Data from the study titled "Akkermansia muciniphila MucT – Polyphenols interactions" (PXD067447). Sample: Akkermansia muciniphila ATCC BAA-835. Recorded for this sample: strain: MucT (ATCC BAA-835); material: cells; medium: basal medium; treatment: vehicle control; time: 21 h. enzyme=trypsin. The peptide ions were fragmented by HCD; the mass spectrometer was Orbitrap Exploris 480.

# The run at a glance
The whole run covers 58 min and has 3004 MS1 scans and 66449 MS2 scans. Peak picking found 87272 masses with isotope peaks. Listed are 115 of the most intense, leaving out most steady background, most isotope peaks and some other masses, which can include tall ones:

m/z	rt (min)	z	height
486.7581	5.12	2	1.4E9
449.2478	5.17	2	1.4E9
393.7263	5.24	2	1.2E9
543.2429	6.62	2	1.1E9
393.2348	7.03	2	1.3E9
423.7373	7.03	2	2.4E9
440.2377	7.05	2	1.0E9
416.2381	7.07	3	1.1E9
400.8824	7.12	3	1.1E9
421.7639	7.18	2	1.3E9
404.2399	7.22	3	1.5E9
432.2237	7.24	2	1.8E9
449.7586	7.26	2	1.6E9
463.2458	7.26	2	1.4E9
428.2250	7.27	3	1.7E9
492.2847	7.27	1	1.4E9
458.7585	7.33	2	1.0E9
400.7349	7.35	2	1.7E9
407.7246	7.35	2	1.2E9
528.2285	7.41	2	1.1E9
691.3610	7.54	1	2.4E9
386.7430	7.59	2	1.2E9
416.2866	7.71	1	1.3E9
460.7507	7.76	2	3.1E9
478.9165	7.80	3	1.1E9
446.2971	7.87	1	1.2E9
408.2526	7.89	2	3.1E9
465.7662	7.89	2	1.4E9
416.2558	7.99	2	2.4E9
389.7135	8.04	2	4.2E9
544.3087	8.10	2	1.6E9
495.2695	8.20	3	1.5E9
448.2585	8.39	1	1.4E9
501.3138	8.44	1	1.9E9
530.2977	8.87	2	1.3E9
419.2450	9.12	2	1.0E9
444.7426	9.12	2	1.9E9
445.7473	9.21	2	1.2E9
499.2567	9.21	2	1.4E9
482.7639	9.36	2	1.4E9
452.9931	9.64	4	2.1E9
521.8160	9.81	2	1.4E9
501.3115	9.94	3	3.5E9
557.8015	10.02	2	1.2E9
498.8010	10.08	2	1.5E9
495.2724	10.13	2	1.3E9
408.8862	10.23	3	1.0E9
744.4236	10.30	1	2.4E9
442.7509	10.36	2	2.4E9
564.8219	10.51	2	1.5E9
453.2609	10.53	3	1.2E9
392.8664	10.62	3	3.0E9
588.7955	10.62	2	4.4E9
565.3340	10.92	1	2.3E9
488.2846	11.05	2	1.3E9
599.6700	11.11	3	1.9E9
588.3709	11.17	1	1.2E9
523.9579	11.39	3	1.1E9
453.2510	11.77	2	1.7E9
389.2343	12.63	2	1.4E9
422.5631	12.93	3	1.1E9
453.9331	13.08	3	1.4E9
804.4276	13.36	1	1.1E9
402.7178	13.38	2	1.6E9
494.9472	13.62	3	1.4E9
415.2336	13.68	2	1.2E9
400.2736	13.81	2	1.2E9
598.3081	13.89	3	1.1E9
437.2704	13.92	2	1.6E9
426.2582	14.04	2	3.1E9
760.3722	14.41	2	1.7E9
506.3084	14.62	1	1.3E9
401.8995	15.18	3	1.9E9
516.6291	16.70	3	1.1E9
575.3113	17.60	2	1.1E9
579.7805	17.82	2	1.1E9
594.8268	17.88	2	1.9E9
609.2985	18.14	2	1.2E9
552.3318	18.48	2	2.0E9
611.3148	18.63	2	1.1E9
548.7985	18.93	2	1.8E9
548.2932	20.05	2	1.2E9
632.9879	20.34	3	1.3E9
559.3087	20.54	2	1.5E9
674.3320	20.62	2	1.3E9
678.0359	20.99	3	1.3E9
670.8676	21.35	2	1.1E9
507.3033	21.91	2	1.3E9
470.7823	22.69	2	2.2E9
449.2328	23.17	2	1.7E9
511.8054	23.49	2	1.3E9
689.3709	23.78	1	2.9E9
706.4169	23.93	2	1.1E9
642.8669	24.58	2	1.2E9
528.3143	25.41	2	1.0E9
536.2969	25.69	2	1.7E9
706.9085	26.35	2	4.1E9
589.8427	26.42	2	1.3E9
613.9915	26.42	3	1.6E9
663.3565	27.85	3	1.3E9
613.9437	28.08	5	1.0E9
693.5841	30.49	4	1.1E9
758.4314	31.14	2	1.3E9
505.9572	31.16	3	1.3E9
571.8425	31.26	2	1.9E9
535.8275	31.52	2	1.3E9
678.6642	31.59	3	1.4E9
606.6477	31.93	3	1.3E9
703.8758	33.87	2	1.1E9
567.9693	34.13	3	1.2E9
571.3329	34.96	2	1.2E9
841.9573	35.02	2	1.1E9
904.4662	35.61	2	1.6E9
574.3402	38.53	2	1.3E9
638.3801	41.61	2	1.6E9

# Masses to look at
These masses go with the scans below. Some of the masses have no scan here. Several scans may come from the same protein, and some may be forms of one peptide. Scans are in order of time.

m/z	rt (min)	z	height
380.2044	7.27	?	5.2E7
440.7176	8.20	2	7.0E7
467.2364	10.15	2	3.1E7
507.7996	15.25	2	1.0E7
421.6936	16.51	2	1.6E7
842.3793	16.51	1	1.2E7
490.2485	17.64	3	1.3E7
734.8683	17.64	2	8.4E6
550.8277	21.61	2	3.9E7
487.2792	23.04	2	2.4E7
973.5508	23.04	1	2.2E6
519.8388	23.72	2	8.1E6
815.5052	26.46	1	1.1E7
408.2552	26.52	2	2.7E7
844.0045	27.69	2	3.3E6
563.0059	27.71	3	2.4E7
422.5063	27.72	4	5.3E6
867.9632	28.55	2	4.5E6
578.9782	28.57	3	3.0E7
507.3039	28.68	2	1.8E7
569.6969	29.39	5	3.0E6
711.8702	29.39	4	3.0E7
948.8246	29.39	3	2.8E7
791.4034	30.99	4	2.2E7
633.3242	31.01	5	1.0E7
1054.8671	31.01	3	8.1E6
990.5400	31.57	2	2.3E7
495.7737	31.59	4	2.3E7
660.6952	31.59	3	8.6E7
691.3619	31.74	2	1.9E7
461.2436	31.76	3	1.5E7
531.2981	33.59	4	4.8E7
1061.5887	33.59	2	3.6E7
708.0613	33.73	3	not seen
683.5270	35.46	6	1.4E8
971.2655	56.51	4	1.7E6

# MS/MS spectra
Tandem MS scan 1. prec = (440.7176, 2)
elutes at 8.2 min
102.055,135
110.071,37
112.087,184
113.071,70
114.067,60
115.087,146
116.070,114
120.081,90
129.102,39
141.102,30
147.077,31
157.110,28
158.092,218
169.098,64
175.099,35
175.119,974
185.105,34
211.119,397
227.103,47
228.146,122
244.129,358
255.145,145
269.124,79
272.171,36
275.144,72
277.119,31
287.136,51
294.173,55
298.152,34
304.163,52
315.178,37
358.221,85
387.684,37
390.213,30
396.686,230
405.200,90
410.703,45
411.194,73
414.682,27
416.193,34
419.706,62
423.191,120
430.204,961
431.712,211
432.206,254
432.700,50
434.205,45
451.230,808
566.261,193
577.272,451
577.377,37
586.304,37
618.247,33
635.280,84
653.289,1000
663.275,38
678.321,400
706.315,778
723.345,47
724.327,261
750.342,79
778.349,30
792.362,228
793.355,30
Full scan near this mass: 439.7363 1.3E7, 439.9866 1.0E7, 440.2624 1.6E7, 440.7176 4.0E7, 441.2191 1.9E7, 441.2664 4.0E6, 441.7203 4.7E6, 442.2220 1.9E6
Peak assignments: 175.12 is y1, 304.16 is y2, 451.23 is y3, 566.26 is y4, 653.29 is y5, 405.20 is y6²⁺, 228.15 is b2, 315.18 is b3, 430.20 is b4, 577.27 is b5, 706.32 is b6, 157.11 is y1-H2O, 158.09 is y1-NH3, 287.14 is y2-NH3, 434.21 is y3-NH3, 635.28 is y5-H2O, 792.36 is y6-NH3, 396.69 is y6-NH3²⁺, 211.12 is b2-NH3, 298.15 is b3-NH3, 678.32 is a6, 431.71 is parent-H2O²⁺, 432.21 is parent-NH3²⁺, 277.12 is int. FE, 102.06 is immonium E, 112.09 is immonium R-NH3, 120.08 is immonium F
Likeliest peptide: ARSDFER (confident)

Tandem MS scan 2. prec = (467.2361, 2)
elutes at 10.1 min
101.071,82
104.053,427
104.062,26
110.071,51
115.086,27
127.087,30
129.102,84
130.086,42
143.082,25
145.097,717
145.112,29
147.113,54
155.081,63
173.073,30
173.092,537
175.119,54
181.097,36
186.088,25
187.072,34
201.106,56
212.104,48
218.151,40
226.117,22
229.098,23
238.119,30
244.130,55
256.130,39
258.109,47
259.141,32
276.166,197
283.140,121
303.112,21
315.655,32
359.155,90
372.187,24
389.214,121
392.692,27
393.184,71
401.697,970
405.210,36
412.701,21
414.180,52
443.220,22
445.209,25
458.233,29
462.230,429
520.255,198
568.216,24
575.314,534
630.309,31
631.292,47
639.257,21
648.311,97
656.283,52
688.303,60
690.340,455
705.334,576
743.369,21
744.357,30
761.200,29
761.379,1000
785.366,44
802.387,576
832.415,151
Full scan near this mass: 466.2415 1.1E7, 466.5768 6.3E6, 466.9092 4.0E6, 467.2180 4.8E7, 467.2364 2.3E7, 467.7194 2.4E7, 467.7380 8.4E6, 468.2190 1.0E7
Peak assignments: 175.12 is y1, 276.17 is y2, 405.21 is y3, 462.23 is y4, 575.31 is y5, 690.34 is y6, 761.38 is y7, 832.42 is y8, 173.09 is b2, 244.13 is b3, 359.16 is b4, 259.14 is y2-NH3, 743.37 is y7-H2O, 744.36 is y7-NH3, 372.19 is y7-H2O²⁺, 155.08 is b2-H2O, 226.12 is b3-H2O, 145.10 is a2, 458.23 is parent-H2O²⁺, 115.09 is int. AA-CO, 143.08 is int. AA, 187.07 is int. AD, 258.11 is int. AAD
Likeliest peptide: TAADLGETR (confident)
Probable second peptide in the scan: MPGQMGNAK (2+, m/z 467.22): 147.11 is y1, 218.15 is y2, 229.10 is b2, 389.21 is y4, 414.18 is b4, 520.26 is y5, 648.31 is y6, 705.33 is y7, 802.39 is y8

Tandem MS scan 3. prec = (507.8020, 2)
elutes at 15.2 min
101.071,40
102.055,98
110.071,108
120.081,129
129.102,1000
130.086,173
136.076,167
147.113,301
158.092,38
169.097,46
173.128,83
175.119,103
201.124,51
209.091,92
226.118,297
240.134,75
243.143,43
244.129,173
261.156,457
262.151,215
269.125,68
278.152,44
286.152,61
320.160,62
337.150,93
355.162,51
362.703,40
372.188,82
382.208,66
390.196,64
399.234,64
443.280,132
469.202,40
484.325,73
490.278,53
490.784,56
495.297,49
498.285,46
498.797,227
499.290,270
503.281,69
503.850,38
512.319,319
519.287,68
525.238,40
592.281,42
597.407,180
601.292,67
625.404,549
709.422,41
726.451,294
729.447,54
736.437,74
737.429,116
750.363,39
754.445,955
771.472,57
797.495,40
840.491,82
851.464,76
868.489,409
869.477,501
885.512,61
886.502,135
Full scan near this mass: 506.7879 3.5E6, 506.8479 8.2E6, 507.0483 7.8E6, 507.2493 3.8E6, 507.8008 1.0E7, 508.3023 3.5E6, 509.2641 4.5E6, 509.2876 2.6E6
Peak assignments: 147.11 is y1, 261.16 is y2, 390.20 is y3, 503.28 is y4, 729.45 is y6, 443.28 is y7²⁺, 286.15 is b2, 399.23 is b3, 512.32 is b4, 625.40 is b5, 754.45 is b6, 868.49 is b7, 129.10 is y1-H2O, 130.09 is y1-NH3, 243.14 is y2-H2O, 244.13 is y2-NH3, 372.19 is y3-H2O, 269.13 is b2-NH3, 382.21 is b3-NH3, 495.30 is b4-NH3, 736.44 is b6-H2O, 851.46 is b7-NH3, 102.06 is a1, 484.33 is a4, 597.41 is a5, 726.45 is a6, 840.49 is a7, 498.80 is parent-H2O²⁺, 499.29 is parent-NH3²⁺
Likeliest peptide: ERLLLENK (confident)

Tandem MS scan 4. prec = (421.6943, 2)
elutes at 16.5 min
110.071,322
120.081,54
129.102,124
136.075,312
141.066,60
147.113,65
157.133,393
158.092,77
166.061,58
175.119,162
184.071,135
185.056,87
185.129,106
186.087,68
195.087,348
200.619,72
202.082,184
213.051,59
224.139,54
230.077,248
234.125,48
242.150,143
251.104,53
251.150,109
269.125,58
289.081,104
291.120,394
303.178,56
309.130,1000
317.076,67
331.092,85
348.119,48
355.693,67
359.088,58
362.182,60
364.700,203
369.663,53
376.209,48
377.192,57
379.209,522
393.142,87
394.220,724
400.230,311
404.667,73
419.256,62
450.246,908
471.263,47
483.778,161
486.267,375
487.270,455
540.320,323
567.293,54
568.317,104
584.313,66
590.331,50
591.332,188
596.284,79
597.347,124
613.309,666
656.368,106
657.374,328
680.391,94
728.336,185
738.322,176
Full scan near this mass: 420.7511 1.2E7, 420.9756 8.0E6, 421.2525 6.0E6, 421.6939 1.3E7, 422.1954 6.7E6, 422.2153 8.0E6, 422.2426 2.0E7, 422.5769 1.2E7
Peak assignments: 175.12 is y1, 379.21 is y3, 450.25 is y4, 613.31 is y5, 728.34 is y6, 230.08 is b2, 393.14 is b3, 158.09 is y1-NH3, 362.18 is y3-NH3, 596.28 is y5-NH3, 213.05 is b2-NH3, 202.08 is a2, 120.08 is immonium F, 136.08 is immonium Y
Likeliest peptide: NDYAGFR (confident)
Probable second peptide in the scan: ANLERLPAPAGR (3+, m/z 422.24): 186.09 is b2, 303.18 is y3, 400.23 is y4, 568.32 is y6, 584.31 is b5

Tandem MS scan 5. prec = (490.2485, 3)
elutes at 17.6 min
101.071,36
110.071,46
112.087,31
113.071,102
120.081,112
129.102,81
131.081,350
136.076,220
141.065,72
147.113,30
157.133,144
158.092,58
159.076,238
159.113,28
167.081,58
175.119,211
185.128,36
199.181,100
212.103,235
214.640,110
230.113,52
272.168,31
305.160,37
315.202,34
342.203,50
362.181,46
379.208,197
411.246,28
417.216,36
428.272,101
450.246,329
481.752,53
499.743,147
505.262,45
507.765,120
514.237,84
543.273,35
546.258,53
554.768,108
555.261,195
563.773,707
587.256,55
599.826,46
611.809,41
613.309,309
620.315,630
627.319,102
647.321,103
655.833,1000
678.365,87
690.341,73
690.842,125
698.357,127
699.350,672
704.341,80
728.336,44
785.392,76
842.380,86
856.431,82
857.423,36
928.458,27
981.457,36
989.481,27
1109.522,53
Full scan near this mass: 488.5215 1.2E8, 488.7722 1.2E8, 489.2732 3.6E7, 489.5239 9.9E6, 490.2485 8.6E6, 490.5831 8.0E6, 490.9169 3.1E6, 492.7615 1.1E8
Compared with scan 4, the neutral mass is about 626.35 Da heavier. The peaks in common include scan 4's y1, y3, y4, y5 and y6. Shifted by that mass: scan 4's b2 to 856.43 (b8 here).
Peak assignments: 175.12 is y1, 379.21 is y3, 450.25 is y4, 613.31 is y5, 728.34 is y6, 842.38 is y7, 499.74 is y8²⁺, 563.77 is y9²⁺, 620.32 is y10²⁺, 655.83 is y11²⁺, 699.35 is y12²⁺, 159.08 is b2, 230.11 is b3, 856.43 is b8, 158.09 is y1-NH3, 305.16 is y2-NH3, 362.18 is y3-NH3, 981.46 is y8-NH3, 1109.52 is y9-NH3, 554.77 is y9-H2O²⁺, 555.26 is y9-NH3²⁺, 647.32 is y11-NH3²⁺, 690.34 is y12-H2O²⁺, 690.84 is y12-NH3²⁺, 141.07 is b2-H2O, 212.10 is b3-H2O, 131.08 is a2, 157.13 is int. AI-CO, 185.13 is int. AI, 514.24 is int. QRND, 101.07 is immonium Q, 112.09 is immonium R-NH3, 120.08 is immonium F, 136.08 is immonium Y
Likeliest peptide: ASAIQRNDYAGFR (confident)

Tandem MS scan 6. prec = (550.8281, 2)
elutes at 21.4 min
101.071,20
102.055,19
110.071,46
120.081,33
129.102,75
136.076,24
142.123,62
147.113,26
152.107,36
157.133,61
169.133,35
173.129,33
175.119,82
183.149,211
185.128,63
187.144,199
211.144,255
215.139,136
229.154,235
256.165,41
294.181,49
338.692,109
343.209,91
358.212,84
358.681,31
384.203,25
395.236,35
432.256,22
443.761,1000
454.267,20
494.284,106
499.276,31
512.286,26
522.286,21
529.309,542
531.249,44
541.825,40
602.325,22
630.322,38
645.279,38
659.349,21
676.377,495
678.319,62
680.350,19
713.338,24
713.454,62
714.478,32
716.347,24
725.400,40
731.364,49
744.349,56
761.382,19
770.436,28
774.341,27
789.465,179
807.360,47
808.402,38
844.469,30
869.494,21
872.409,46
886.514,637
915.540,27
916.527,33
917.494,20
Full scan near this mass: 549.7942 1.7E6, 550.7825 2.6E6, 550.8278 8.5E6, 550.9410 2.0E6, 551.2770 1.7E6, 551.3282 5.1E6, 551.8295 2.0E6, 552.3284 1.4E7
Peak assignments: 175.12 is y1, 432.26 is y3, 529.31 is y4, 676.38 is y5, 338.69 is y5²⁺, 789.47 is y6, 395.24 is y6²⁺, 886.51 is y7, 443.76 is y7²⁺, 494.28 is y8²⁺, 215.14 is b2, 512.29 is y4-NH3, 659.35 is y5-NH3, 869.49 is y7-NH3, 294.18 is b3-H2O, 187.14 is a2, 541.83 is parent-H2O²⁺, 183.15 is int. PL-CO, 211.14 is int. PL, 358.21 is int. PLF, 102.06 is immonium E, 120.08 is immonium F
Likeliest peptide: LTPLFPKER (confident)

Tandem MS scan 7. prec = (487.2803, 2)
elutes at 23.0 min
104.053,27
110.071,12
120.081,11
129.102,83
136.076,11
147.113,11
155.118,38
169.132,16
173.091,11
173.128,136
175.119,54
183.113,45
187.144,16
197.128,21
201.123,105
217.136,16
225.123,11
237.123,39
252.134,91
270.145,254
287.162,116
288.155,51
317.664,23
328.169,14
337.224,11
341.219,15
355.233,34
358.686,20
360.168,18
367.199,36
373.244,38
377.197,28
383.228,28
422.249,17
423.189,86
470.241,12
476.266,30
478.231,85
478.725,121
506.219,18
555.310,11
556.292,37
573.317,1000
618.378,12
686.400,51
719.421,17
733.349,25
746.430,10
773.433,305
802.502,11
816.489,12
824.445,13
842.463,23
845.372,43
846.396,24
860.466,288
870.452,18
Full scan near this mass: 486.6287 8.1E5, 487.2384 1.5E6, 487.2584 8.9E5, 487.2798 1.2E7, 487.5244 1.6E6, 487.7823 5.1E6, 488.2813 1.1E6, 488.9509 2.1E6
Peak assignments: 175.12 is y1, 377.20 is y3, 476.27 is y4, 573.32 is y5, 287.16 is y5²⁺, 686.40 is y6, 773.43 is y7, 860.47 is y8, 201.12 is b2, 288.16 is b3, 360.17 is y3-NH3, 556.29 is y5-NH3, 842.46 is y8-H2O, 183.11 is b2-H2O, 270.15 is b3-H2O, 383.23 is b4-H2O, 173.13 is a2, 169.13 is int. PV-CO, 197.13 is int. PV, 328.17 is int. PVM, 104.05 is immonium M
Likeliest peptide: ISSIPVMAR (confident)

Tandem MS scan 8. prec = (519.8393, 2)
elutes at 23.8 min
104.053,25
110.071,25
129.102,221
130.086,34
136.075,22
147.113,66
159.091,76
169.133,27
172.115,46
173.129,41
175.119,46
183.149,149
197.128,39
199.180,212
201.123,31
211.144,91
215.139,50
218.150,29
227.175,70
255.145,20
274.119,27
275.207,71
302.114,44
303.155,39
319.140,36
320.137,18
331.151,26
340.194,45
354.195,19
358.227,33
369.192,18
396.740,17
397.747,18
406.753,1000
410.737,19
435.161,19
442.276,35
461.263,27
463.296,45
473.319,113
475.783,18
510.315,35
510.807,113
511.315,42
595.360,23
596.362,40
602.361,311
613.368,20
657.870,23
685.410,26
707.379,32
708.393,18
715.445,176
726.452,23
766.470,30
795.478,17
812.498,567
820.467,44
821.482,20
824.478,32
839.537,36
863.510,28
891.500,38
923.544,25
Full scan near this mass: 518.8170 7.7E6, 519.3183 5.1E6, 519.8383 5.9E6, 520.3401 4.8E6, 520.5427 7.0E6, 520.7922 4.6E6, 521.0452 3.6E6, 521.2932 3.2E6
Peak assignments: 175.12 is y1, 473.32 is y4, 602.36 is y5, 715.45 is y6, 358.23 is y6²⁺, 812.50 is y7, 406.75 is y7²⁺, 463.30 is y8²⁺, 227.18 is b2, 795.48 is y7-NH3, 397.75 is y7-H2O²⁺, 199.18 is a2, 183.15 is int. LP-CO, 211.14 is int. LP
Likeliest peptide: LLPLEGKLR (likely); ILPLEGKLR (unlikely)
The I/L forms fit the peaks equally well.

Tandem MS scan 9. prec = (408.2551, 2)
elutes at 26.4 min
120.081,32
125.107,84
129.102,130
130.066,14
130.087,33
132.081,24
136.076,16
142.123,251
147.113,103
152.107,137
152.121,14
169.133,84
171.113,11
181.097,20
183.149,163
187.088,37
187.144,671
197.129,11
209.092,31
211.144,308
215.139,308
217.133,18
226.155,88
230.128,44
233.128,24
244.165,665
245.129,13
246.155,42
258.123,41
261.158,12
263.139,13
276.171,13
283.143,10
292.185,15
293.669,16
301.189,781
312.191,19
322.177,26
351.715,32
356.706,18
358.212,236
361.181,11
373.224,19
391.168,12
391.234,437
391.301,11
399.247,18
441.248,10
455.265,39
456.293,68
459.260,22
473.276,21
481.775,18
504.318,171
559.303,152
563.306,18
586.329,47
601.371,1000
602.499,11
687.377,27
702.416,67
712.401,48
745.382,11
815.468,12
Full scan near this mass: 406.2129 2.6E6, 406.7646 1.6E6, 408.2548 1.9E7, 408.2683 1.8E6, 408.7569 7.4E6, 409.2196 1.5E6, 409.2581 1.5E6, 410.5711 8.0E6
Compared with scan 6, this peptide measures about 285.15 Da lighter. Shared peaks include that scan's b2. Shifted by that mass: that scan's y3 to 147.11 (y1 here), y4 to 244.17 (y2 here), y5 to 391.23 (y3 here), y6 to 504.32 (y4 here), y7 to 601.37 (y5 here).
Peak assignments: 147.11 is y1, 244.17 is y2, 391.23 is y3, 504.32 is y4, 601.37 is y5, 301.19 is y5²⁺, 702.42 is y6, 351.72 is y6²⁺, 215.14 is b2, 312.19 is b3, 129.10 is y1-H2O, 130.09 is y1-NH3, 226.16 is y2-H2O, 373.22 is y3-H2O, 197.13 is b2-H2O, 187.14 is a2, 399.25 is parent-H2O²⁺, 183.15 is int. PL-CO, 211.14 is int. PL, 217.13 is int. FP-CO, 245.13 is int. FP, 261.16 is int. LF, 358.21 is int. PLF, 455.27 is int. PLFP, 459.26 is int. TPLF, 120.08 is immonium F
Likeliest peptide: LTPLFPK (confident)

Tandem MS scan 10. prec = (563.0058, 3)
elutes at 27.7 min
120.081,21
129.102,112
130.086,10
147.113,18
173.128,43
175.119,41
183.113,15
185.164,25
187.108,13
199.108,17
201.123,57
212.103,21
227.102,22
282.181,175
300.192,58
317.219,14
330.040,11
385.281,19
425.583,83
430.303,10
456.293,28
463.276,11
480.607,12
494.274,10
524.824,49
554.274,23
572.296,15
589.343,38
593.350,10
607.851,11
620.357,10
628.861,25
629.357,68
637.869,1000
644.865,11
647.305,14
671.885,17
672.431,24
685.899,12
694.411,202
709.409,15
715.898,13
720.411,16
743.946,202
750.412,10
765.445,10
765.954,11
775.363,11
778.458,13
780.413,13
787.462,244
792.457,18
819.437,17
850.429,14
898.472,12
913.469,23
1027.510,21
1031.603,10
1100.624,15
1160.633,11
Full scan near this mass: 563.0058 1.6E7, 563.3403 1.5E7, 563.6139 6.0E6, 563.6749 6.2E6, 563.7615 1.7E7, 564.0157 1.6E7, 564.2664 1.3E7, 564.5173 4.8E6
Peak assignments: 175.12 is y1, 456.29 is y4, 593.35 is y5, 524.82 is y9²⁺, 589.34 is y10²⁺, 637.87 is y11²⁺, 694.41 is y12²⁺, 463.28 is y12³⁺, 743.95 is y13²⁺, 787.46 is y14²⁺, 201.12 is b2, 300.19 is b3, 1031.60 is y9-NH3, 628.86 is y11-H2O²⁺, 629.36 is y11-NH3²⁺, 685.90 is y12-NH3²⁺, 778.46 is y14-H2O²⁺, 183.11 is b2-H2O, 282.18 is b3-H2O, 607.85 is b11-NH3²⁺, 173.13 is a2, 187.11 is int. SV, 199.11 is int. PE-CO, 227.10 is int. PE
Likeliest peptide: LSVIPEISRVHPALR (confident)

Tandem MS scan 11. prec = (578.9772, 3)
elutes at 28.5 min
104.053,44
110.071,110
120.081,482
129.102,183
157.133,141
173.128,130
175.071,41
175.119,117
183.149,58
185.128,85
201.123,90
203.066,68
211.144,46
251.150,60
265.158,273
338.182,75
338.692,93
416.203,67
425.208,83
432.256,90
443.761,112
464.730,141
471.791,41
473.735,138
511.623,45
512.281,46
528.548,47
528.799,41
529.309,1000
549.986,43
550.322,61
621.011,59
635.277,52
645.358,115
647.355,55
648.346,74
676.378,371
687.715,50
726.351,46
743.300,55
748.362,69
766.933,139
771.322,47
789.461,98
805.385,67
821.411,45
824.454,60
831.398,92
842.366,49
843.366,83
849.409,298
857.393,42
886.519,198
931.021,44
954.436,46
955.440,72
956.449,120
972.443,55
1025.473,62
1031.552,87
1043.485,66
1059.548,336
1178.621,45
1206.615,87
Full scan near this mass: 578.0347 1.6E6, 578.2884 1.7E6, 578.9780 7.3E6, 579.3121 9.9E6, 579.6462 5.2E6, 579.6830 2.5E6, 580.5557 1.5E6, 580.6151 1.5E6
Against scan 6, this peptide measures about 634.27 Da heavier. Recurring here: scan 6's y1, y3, y4, y5, y5²⁺, y6, y7 and y7²⁺. Moved by the same mass: scan 6's b2 to 849.41 (b7 here).
Peak assignments: 175.12 is y1, 432.26 is y3, 529.31 is y4, 265.16 is y4²⁺, 676.38 is y5, 338.69 is y5²⁺, 789.46 is y6, 886.52 is y7, 443.76 is y7²⁺, 766.93 is y12²⁺, 511.62 is y12³⁺, 824.45 is y13²⁺, 203.07 is b2, 635.28 is b5, 748.36 is b6, 849.41 is b7, 425.21 is b7²⁺, 473.74 is b8²⁺, 1059.55 is b9, 1206.62 is b10, 512.28 is y4-NH3, 831.40 is b7-H2O, 416.20 is b7-H2O²⁺, 464.73 is b8-H2O²⁺, 175.07 is a2, 821.41 is a7, 1031.55 is a9, 1178.62 is a10, 183.15 is int. PL-CO, 211.14 is int. PL, 120.08 is immonium F
Likeliest peptide: SDFERLTPLFPKER (confident)

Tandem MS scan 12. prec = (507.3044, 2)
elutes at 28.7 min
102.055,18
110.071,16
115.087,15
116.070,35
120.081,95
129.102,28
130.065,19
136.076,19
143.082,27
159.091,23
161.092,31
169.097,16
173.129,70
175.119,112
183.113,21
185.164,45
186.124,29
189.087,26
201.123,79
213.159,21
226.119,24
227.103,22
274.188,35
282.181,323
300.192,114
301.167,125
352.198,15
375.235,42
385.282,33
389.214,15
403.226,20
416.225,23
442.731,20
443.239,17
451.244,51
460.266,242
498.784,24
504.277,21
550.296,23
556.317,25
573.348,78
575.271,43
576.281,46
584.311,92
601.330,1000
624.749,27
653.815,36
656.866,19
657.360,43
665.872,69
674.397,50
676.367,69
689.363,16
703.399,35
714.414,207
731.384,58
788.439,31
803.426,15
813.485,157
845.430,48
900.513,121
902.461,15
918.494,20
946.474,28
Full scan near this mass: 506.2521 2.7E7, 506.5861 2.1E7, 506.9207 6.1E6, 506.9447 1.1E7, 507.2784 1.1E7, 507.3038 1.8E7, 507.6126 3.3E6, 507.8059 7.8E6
Against scan 10, the neutral mass is about 673.40 Da lighter. The peaks in common include scan 10's b2, b3 and y1. Shifted by that mass, divided by the ion's charge: that scan's y11²⁺ to 301.17 (y5²⁺ here).
Peak assignments: 175.12 is y1, 375.24 is y3, 504.28 is y4, 601.33 is y5, 301.17 is y5²⁺, 714.41 is y6, 813.49 is y7, 900.51 is y8, 201.12 is b2, 300.19 is b3, 183.11 is b2-H2O, 282.18 is b3-H2O, 173.13 is a2, 498.78 is parent-NH3²⁺, 185.16 is int. VI-CO, 213.16 is int. VI, 227.10 is int. PE, 102.06 is immonium E
Likeliest peptide: LSVIPEISR (confident)

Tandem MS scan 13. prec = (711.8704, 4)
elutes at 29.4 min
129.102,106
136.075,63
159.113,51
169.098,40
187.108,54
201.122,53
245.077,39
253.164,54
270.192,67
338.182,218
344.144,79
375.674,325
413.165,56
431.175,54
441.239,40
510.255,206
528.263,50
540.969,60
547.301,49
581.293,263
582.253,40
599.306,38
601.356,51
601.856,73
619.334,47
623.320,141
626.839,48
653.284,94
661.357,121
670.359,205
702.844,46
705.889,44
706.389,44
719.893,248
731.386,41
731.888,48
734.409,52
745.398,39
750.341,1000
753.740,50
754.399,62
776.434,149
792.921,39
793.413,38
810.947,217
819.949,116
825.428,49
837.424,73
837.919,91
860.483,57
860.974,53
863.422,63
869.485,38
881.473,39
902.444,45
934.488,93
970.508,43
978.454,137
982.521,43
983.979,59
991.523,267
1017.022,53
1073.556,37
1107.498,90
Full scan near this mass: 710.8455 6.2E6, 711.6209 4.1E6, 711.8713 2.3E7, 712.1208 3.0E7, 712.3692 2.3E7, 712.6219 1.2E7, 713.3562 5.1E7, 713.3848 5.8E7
Peak assignments: 338.18 is y2, 582.25 is y4, 653.28 is y5, 750.34 is y6, 375.67 is y6²⁺, 863.42 is y7, 978.45 is y8, 1107.50 is y9, 270.19 is b2, 619.33 is b5, 626.84 is b11²⁺, 670.36 is b12²⁺, 719.89 is b13²⁺, 776.43 is b14²⁺, 819.95 is b15²⁺, 869.49 is b16²⁺, 991.52 is b18²⁺, 661.36 is b18³⁺, 731.39 is b20³⁺, 902.44 is y17-H2O²⁺, 253.16 is b2-NH3, 547.30 is b9-NH3²⁺, 810.95 is b15-H2O²⁺, 860.48 is b16-H2O²⁺, 860.97 is b16-NH3²⁺, 982.52 is b18-H2O²⁺, 159.11 is int. SV-CO, 169.10 is int. PA, 187.11 is int. SV, 201.12 is int. LS, 245.08 is int. ED, 344.14 is int. VED, 413.17 is int. PAED, 431.18 is int. SVED, 136.08 is immonium Y
Likeliest peptide: LRPHDKYLSAASVISVEDIPAEDYR (confident)

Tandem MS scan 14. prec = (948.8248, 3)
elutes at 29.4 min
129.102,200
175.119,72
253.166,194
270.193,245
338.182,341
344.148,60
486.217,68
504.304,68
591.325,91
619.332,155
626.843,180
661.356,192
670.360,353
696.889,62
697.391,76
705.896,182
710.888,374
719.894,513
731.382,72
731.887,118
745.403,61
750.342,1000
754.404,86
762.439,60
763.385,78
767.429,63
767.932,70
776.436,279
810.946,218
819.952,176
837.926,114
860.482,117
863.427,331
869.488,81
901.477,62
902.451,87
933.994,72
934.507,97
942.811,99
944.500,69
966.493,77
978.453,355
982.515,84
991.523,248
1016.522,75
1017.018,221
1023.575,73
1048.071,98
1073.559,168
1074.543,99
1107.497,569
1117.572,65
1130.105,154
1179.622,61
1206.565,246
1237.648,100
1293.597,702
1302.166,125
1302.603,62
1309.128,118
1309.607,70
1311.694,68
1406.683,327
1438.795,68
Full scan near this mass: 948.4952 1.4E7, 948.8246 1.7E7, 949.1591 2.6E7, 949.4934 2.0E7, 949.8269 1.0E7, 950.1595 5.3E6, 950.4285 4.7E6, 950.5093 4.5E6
The same neutral mass as scan 13, at another charge and at about the same time. The peaks in common include scan 13's b15²⁺, b16²⁺, b18²⁺, y2, y6, y7, y8 and y9.
Peak assignments: 175.12 is y1, 338.18 is y2, 750.34 is y6, 863.43 is y7, 978.45 is y8, 1107.50 is y9, 1206.57 is y10, 1293.60 is y11, 1406.68 is y12, 270.19 is b2, 504.30 is b4, 619.33 is b5, 1023.58 is b8, 591.33 is b10²⁺, 626.84 is b11²⁺, 670.36 is b12²⁺, 719.89 is b13²⁺, 776.44 is b14²⁺, 819.95 is b15²⁺, 869.49 is b16²⁺, 991.52 is b18²⁺, 1048.07 is b19²⁺, 902.45 is y17-H2O²⁺, 253.17 is b2-NH3, 661.36 is b12-H2O²⁺, 710.89 is b13-H2O²⁺, 767.43 is b14-H2O²⁺, 810.95 is b15-H2O²⁺, 860.48 is b16-H2O²⁺, 982.52 is b18-H2O²⁺, 942.81 is parent-H2O³⁺, 344.15 is int. VED, 767.93 is b14-H2O²⁺ 13C
Likeliest peptide: LRPHDKYLSAASVISVEDIPAEDYR (confident)

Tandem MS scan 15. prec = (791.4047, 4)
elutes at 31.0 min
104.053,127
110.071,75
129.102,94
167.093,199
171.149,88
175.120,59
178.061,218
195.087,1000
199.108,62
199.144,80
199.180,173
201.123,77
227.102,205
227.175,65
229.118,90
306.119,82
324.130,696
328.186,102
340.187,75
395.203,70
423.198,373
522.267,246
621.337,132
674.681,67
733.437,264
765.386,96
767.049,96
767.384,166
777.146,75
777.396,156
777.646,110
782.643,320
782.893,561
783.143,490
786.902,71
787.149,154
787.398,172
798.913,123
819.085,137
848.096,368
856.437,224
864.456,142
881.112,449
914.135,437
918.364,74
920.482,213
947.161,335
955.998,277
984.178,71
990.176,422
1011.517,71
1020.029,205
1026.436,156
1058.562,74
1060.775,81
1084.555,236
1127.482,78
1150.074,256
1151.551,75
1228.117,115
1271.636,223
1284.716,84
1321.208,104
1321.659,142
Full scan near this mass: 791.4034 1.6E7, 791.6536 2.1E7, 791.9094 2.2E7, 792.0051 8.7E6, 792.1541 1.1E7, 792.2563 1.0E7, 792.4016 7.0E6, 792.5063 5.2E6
Peak assignments: 175.12 is y1, 733.44 is y6, 798.91 is y13²⁺, 856.44 is y14²⁺, 920.48 is y15²⁺, 956.00 is y16²⁺, 1020.03 is y17²⁺, 1084.56 is y18²⁺, 1150.07 is y19²⁺, 767.05 is y19³⁺, 1228.12 is y21²⁺, 819.09 is y21³⁺, 1271.64 is y22²⁺, 848.10 is y22³⁺, 881.11 is y23³⁺, 914.14 is y24³⁺, 947.16 is y25³⁺, 990.18 is y26³⁺, 777.15 is y27⁴⁺, 195.09 is b2, 324.13 is b3, 423.20 is b4, 522.27 is b5, 621.34 is b6, 765.39 is b8, 864.46 is b9, 1011.52 is y17-NH3²⁺, 306.12 is b3-H2O, 167.09 is a2, 395.20 is a4, 786.90 is parent-H2O⁴⁺, 787.15 is parent-NH3⁴⁺, 171.15 is int. VV-CO, 199.14 is int. VV, 201.12 is int. EV-CO, 229.12 is int. EV, 328.19 is int. EVV, 104.05 is immonium M, 110.07 is immonium H, 767.38 is y19³⁺ 13C, 777.40 is y27⁴⁺ 13C, 777.65 is y27⁴⁺ 13C2, 787.40 is parent-NH3⁴⁺ 13C
Likeliest peptide: GHEVVVSGVMEQAKDNYAMLRDPVKSFR (confident)

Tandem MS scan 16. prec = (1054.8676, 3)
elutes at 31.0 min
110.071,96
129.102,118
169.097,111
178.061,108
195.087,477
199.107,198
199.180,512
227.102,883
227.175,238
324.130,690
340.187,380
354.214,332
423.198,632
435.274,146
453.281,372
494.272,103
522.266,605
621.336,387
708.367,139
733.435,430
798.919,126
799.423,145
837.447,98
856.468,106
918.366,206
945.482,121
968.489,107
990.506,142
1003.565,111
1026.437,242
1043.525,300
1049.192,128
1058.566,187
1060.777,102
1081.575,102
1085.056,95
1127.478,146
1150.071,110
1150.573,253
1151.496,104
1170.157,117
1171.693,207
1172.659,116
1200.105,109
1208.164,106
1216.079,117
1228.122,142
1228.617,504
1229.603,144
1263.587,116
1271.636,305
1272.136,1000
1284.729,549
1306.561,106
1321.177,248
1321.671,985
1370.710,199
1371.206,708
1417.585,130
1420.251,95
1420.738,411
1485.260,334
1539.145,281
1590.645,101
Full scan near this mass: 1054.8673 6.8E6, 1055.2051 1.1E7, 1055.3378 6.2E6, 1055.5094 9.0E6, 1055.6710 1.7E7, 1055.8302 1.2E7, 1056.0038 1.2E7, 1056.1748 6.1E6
Same neutral mass as scan 15, in a different charge state and at about the same time. Shared peaks include scan 15's b4, b5, b6, y6, y13²⁺, y19²⁺, y21²⁺ and y22²⁺.
Peak assignments: 733.44 is y6, 798.92 is y13²⁺, 1150.07 is y19²⁺, 1228.12 is y21²⁺, 1271.64 is y22²⁺, 1321.18 is y23²⁺, 1370.71 is y24²⁺, 195.09 is b2, 324.13 is b3, 423.20 is b4, 522.27 is b5, 621.34 is b6, 708.37 is b7, 494.27 is y8-NH3²⁺, 1049.19 is parent-NH3³⁺, 110.07 is immonium H, 799.42 is y13²⁺ 13C, 1150.57 is y19²⁺ 13C
Likeliest peptide: GHEVVVSGVMEQAKDNYAMLRDPVKSFR (probable)

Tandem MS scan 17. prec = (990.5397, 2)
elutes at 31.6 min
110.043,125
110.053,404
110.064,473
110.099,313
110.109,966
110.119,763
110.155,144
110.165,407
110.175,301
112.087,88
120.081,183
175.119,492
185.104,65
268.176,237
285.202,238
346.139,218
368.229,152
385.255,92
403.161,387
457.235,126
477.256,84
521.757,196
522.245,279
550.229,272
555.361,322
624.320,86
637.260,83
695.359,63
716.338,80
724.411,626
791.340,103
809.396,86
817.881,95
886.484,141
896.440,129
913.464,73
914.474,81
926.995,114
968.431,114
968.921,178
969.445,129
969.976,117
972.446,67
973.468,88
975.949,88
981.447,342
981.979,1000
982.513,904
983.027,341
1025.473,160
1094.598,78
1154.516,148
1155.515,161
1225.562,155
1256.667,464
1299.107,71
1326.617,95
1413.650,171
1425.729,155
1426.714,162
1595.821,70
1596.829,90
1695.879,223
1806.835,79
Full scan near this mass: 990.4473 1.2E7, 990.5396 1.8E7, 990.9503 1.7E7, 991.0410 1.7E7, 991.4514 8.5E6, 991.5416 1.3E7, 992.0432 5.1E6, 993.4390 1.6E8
Peak assignments: 175.12 is y1, 385.26 is y3, 555.36 is y5, 886.48 is y8, 1256.67 is y11, 1695.88 is y15, 285.20 is b2, 724.41 is b6, 1094.60 is b9, 1425.73 is b12, 1595.82 is b14, 368.23 is y3-NH3, 268.18 is b2-NH3, 112.09 is immonium R-NH3, 1596.83 is b14 13C
Likeliest peptide: KRPLNDLQEMAEGLPIR (probable)

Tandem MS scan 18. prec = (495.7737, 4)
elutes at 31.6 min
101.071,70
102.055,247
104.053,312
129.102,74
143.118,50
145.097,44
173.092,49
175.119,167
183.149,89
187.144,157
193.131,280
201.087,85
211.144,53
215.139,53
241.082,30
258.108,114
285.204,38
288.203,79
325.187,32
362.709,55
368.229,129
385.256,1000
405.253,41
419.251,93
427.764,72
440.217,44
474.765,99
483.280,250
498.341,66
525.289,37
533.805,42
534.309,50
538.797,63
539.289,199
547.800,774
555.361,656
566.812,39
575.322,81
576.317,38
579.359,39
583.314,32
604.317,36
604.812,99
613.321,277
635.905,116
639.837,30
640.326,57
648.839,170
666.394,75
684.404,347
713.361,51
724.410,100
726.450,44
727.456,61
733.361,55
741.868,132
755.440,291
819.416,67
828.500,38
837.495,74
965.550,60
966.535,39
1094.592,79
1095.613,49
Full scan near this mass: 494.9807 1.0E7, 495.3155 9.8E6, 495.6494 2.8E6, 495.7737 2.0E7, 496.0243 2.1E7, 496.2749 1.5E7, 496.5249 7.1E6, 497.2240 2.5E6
Same neutral mass as scan 17, in a different charge state and at about the same time. Shared peaks include that scan's b2, b6, b9, y1, y3 and y5.
Peak assignments: 175.12 is y1, 288.20 is y2, 385.26 is y3, 193.13 is y3²⁺, 498.34 is y4, 555.36 is y5, 684.40 is y6, 755.44 is y7, 285.20 is b2, 724.41 is b6, 362.71 is b6²⁺, 837.50 is b7, 419.25 is b7²⁺, 965.55 is b8, 483.28 is b8²⁺, 1094.59 is b9, 547.80 is b9²⁺, 613.32 is b10²⁺, 648.84 is b11²⁺, 713.36 is b12²⁺, 741.87 is b13²⁺, 368.23 is y3-NH3, 666.39 is y6-H2O, 474.77 is b8-NH3²⁺, 538.80 is b9-H2O²⁺, 539.29 is b9-NH3²⁺, 604.32 is b10-H2O²⁺, 604.81 is b10-NH3²⁺, 639.84 is b11-H2O²⁺, 640.33 is b11-NH3²⁺, 733.36 is b13-NH3²⁺, 173.09 is int. AE-CO, 183.15 is int. PL-CO, 201.09 is int. AE, 211.14 is int. PL, 258.11 is int. QE, 325.19 is int. PLN, 440.22 is int. PLND, 101.07 is immonium Q, 102.06 is immonium E, 104.05 is immonium M
Likeliest peptide: KRPLNDLQEMAEGLPIR (confident)

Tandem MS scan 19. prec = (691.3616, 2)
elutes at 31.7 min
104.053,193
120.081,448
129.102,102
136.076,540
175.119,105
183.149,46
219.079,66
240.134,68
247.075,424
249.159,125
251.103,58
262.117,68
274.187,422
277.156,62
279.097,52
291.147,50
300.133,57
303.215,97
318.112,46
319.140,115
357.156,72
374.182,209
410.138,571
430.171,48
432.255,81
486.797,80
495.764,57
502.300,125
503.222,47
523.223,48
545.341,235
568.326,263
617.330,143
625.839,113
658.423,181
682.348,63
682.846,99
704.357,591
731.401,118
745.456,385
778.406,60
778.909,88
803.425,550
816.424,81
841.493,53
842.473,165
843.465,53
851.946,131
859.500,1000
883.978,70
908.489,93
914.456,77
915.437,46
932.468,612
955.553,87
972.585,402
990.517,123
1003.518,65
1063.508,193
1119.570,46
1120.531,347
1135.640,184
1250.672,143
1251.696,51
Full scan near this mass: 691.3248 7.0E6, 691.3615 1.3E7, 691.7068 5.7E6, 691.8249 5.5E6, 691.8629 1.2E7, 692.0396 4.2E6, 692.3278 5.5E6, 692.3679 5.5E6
Peak assignments: 303.22 is y2, 432.26 is y3, 545.34 is y4, 658.42 is y5, 745.46 is y6, 859.50 is y7, 972.59 is y8, 486.80 is y8²⁺, 1135.64 is y9, 568.33 is y9²⁺, 1250.67 is y10, 625.84 is y10²⁺, 247.08 is b2, 410.14 is b3, 523.22 is b4, 129.10 is y1-H2O, 841.49 is y7-H2O, 842.47 is y7-NH3, 955.55 is y8-NH3, 617.33 is y10-NH3²⁺, 219.08 is a2, 682.35 is parent-H2O²⁺, 682.85 is parent-NH3²⁺, 249.16 is int. YL-CO, 251.10 is int. DY-CO, 277.16 is int. YL, 279.10 is int. DY, 104.05 is immonium M, 136.08 is immonium Y
Likeliest peptide: MDYLNSILERK (confident)
Probable second peptide in the scan: GGFGMEVSDLDVR (2+, m/z 691.32): 175.12 is y1, 262.12 is b3, 274.19 is y2, 319.14 is b4, 502.30 is y4, 704.36 is y6, 803.43 is y7, 932.47 is y8, 1063.51 is y9, 1120.53 is y10

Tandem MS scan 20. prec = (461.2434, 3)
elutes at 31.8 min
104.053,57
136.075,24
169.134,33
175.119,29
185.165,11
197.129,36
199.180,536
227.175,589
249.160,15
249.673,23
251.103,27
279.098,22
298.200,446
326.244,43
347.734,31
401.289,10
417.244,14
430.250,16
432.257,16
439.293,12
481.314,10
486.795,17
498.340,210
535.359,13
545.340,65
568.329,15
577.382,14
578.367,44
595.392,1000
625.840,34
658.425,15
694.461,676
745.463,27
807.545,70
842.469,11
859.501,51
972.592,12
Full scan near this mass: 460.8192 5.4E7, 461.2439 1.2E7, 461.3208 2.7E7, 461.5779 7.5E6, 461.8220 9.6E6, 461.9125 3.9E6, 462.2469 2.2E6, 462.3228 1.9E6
Same neutral mass as scan 19, in a different charge state and at about the same time. The peaks in common include that scan's y4, y5, y6, y7, y8, y8²⁺, y9²⁺ and y10²⁺.
Peak assignments: 432.26 is y3, 545.34 is y4, 658.43 is y5, 745.46 is y6, 859.50 is y7, 430.25 is y7²⁺, 972.59 is y8, 486.80 is y8²⁺, 568.33 is y9²⁺, 625.84 is y10²⁺, 842.47 is y7-NH3, 104.05 is immonium M, 136.08 is immonium Y
Likeliest peptide: MDYLNSILERK (probable)

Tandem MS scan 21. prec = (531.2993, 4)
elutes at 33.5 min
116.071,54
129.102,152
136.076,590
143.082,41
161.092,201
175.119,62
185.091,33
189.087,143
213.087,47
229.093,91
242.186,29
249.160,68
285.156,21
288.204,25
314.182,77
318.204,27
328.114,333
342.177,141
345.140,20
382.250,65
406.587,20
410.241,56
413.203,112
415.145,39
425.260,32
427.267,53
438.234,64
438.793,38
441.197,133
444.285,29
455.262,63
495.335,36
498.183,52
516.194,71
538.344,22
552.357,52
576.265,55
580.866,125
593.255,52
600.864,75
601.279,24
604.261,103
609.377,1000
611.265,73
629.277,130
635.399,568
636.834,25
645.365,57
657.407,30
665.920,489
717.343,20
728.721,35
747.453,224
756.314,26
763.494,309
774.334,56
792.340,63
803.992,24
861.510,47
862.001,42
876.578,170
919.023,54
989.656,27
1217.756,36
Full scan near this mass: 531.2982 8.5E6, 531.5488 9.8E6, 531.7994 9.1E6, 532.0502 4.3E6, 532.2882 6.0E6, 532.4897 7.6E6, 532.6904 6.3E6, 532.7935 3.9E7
Peak assignments: 175.12 is y1, 288.20 is y2, 425.26 is y3, 538.34 is y4, 635.40 is y5, 318.20 is y5²⁺, 763.49 is y6, 382.25 is y6²⁺, 876.58 is y7, 438.79 is y7²⁺, 989.66 is y8, 495.34 is y8²⁺, 552.36 is y9²⁺, 580.87 is y10²⁺, 1217.76 is y11, 609.38 is y11²⁺, 406.59 is y11³⁺, 665.92 is y12²⁺, 444.29 is y12³⁺, 747.45 is y13²⁺, 803.99 is y14²⁺, 861.51 is y15²⁺, 919.02 is y16²⁺, 645.37 is y17³⁺, 189.09 is b2, 516.19 is b5, 629.28 is b6, 792.34 is b7, 600.86 is y11-NH3²⁺, 657.41 is y12-NH3²⁺, 498.18 is b5-H2O, 611.27 is b6-H2O, 774.33 is b7-H2O, 161.09 is a2, 601.28 is a6, 185.09 is int. SP, 213.09 is int. PD, 229.09 is int. GGN, 242.19 is int. IK, 285.16 is int. GNL, 328.11 is int. PDD, 342.18 is int. LGGN, 415.15 is int. SPDD, 441.20 is int. PDDI, 604.26 is int. PDDIY, 717.34 is int. PDDIYL, 136.08 is immonium Y
Likeliest peptide: TSPDDIYLGGNLIKPLHLR (confident)

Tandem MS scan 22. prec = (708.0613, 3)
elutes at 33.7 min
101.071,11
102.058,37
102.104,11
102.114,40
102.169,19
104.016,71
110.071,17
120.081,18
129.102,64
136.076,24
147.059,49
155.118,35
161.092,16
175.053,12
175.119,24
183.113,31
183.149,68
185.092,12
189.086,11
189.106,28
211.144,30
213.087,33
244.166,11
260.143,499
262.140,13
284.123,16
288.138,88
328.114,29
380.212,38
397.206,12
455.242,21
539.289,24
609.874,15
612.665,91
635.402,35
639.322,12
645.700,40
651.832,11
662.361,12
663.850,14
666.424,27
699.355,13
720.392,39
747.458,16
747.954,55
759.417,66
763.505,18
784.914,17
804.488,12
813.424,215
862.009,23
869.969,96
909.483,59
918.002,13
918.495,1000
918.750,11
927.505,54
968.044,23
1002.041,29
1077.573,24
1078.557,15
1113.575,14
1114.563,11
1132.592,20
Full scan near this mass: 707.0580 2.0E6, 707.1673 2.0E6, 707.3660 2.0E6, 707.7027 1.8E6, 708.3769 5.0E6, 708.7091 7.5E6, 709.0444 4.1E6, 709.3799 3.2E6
Same neutral mass as scan 21, in a different charge state and at about the same time. Shared peaks include scan 21's b2, y1, y5, y6 and y13²⁺.
Peak assignments: 175.12 is y1, 635.40 is y5, 763.51 is y6, 747.46 is y13²⁺, 189.09 is b2, 918.00 is b17²⁺, 1002.04 is y18-H2O²⁺, 909.48 is b17-NH3²⁺, 161.09 is a2, 110.07 is immonium H, 136.08 is immonium Y
Likeliest peptide: TSPDDIYLGGNLIKPLHLR (probable)

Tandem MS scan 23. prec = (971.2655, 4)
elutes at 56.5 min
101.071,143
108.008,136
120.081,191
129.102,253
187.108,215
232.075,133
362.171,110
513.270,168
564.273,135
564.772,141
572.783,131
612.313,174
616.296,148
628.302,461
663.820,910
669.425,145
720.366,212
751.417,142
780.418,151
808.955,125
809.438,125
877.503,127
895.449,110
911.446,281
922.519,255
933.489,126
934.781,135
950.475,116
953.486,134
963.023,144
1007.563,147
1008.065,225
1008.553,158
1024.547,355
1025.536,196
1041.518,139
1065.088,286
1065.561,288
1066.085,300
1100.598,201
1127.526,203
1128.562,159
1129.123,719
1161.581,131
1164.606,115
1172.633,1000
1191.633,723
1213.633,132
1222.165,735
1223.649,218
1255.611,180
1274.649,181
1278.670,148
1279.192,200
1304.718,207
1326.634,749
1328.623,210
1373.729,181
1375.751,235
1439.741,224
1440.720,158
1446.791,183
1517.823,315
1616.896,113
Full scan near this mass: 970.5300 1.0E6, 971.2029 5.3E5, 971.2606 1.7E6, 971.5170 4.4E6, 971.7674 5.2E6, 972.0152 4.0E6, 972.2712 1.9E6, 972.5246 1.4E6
Peak assignments: 895.45 is y7, 1191.63 is y10, 1304.72 is y11, 1375.75 is y12, 1446.79 is y13, 1517.82 is y14, 1616.90 is y15, 808.96 is y15²⁺, 922.52 is y17²⁺, 1007.56 is y19²⁺, 1065.09 is y20²⁺, 1100.60 is y21²⁺, 1129.12 is y22²⁺, 1172.63 is y23²⁺, 1222.17 is y24²⁺, 362.17 is b3, 612.31 is b5, 780.42 is b7, 911.45 is b8, 1024.55 is b9, 1127.53 is b10, 564.27 is b10²⁺, 1255.61 is b11, 628.30 is b11²⁺, 1326.63 is b12, 663.82 is b12²⁺, 1439.74 is b13, 720.37 is b13²⁺, 1213.63 is y24-NH3²⁺, 187.11 is a2, 232.08 is int. CQ, 101.07 is immonium Q, 120.08 is immonium F, 564.77 is b10²⁺ 13C, 1008.07 is y19²⁺ 13C
Likeliest peptide: DVFIHPAMICQAIVSGADAVNLVAAALPAKDLSELYR (confident)

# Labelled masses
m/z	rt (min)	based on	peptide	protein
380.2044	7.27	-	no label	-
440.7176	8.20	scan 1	ARSDFER	rho
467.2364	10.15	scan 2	TAADLGETR	indole-3-glycerol-phosphate synthase (B2UP20)
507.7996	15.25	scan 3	ERLLLENK	rho
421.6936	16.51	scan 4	NDYAGFR	indole-3-glycerol-phosphate synthase (B2UP20)
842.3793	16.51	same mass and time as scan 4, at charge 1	NDYAGFR	indole-3-glycerol-phosphate synthase (B2UP20)
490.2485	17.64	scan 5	ASAIQRNDYAGFR	indole-3-glycerol-phosphate synthase (B2UP20)
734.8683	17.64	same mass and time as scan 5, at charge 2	ASAIQRNDYAGFR	indole-3-glycerol-phosphate synthase (B2UP20)
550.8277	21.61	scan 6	LTPLFPKER	rho
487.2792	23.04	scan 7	ISSIPVMAR	indole-3-glycerol-phosphate synthase (B2UP20)
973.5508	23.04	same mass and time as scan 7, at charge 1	ISSIPVMAR	indole-3-glycerol-phosphate synthase (B2UP20)
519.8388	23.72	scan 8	LLPLEGKLR (I or L uncertain)	indole-3-glycerol-phosphate synthase (B2UP20)
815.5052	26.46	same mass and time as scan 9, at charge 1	LTPLFPK	rho
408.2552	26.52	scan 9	LTPLFPK	rho
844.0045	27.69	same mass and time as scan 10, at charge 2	LSVIPEISRVHPALR	indole-3-glycerol-phosphate synthase (B2UP20)
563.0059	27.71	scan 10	LSVIPEISRVHPALR	indole-3-glycerol-phosphate synthase (B2UP20)
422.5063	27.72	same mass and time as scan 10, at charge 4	LSVIPEISRVHPALR	indole-3-glycerol-phosphate synthase (B2UP20)
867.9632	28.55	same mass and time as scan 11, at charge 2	SDFERLTPLFPKER	rho
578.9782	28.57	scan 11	SDFERLTPLFPKER	rho
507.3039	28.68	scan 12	LSVIPEISR	indole-3-glycerol-phosphate synthase (B2UP20)
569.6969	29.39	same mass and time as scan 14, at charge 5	LRPHDKYLSAASVISVEDIPAEDYR	rho
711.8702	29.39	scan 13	LRPHDKYLSAASVISVEDIPAEDYR	rho
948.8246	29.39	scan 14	LRPHDKYLSAASVISVEDIPAEDYR	rho
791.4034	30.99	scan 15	GHEVVVSGVMEQAKDNYAMLRDPVKSFR	rho
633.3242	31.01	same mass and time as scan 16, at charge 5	GHEVVVSGVMEQAKDNYAMLRDPVKSFR	rho
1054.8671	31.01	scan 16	GHEVVVSGVMEQAKDNYAMLRDPVKSFR	rho
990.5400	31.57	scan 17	KRPLNDLQEMAEGLPIR	rho
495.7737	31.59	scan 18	KRPLNDLQEMAEGLPIR	rho
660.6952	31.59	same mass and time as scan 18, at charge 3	KRPLNDLQEMAEGLPIR	rho
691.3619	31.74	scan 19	MDYLNSILERK	indole-3-glycerol-phosphate synthase (B2UP20)
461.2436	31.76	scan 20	MDYLNSILERK	indole-3-glycerol-phosphate synthase (B2UP20)
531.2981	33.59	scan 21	TSPDDIYLGGNLIKPLHLR	rho
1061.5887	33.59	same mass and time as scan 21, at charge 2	TSPDDIYLGGNLIKPLHLR	rho
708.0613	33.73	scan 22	TSPDDIYLGGNLIKPLHLR	rho
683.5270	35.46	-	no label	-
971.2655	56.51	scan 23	DVFIHPAMICQAIVSGADAVNLVAAALPAKDLSELYR	indole-3-glycerol-phosphate synthase (B2UP20)

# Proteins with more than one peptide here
- Scans 1, 3, 6, 9, 11, 13, 14, 15, 16, 17, 18, 21 and 22: 9 peptides of Transcription termination factor Rho (rho, B2UR37). These scans cover residues 67-83, 105-151 and 163-209 of its 474 residues.
- Scans 2, 4, 5, 7, 8, 10, 12, 19, 20 and 23: 9 peptides of indole-3-glycerol-phosphate synthase (Amuc_0552, B2UP20). These scans cover residues 1-11, 18-63 and 108-153 of its 261 residues.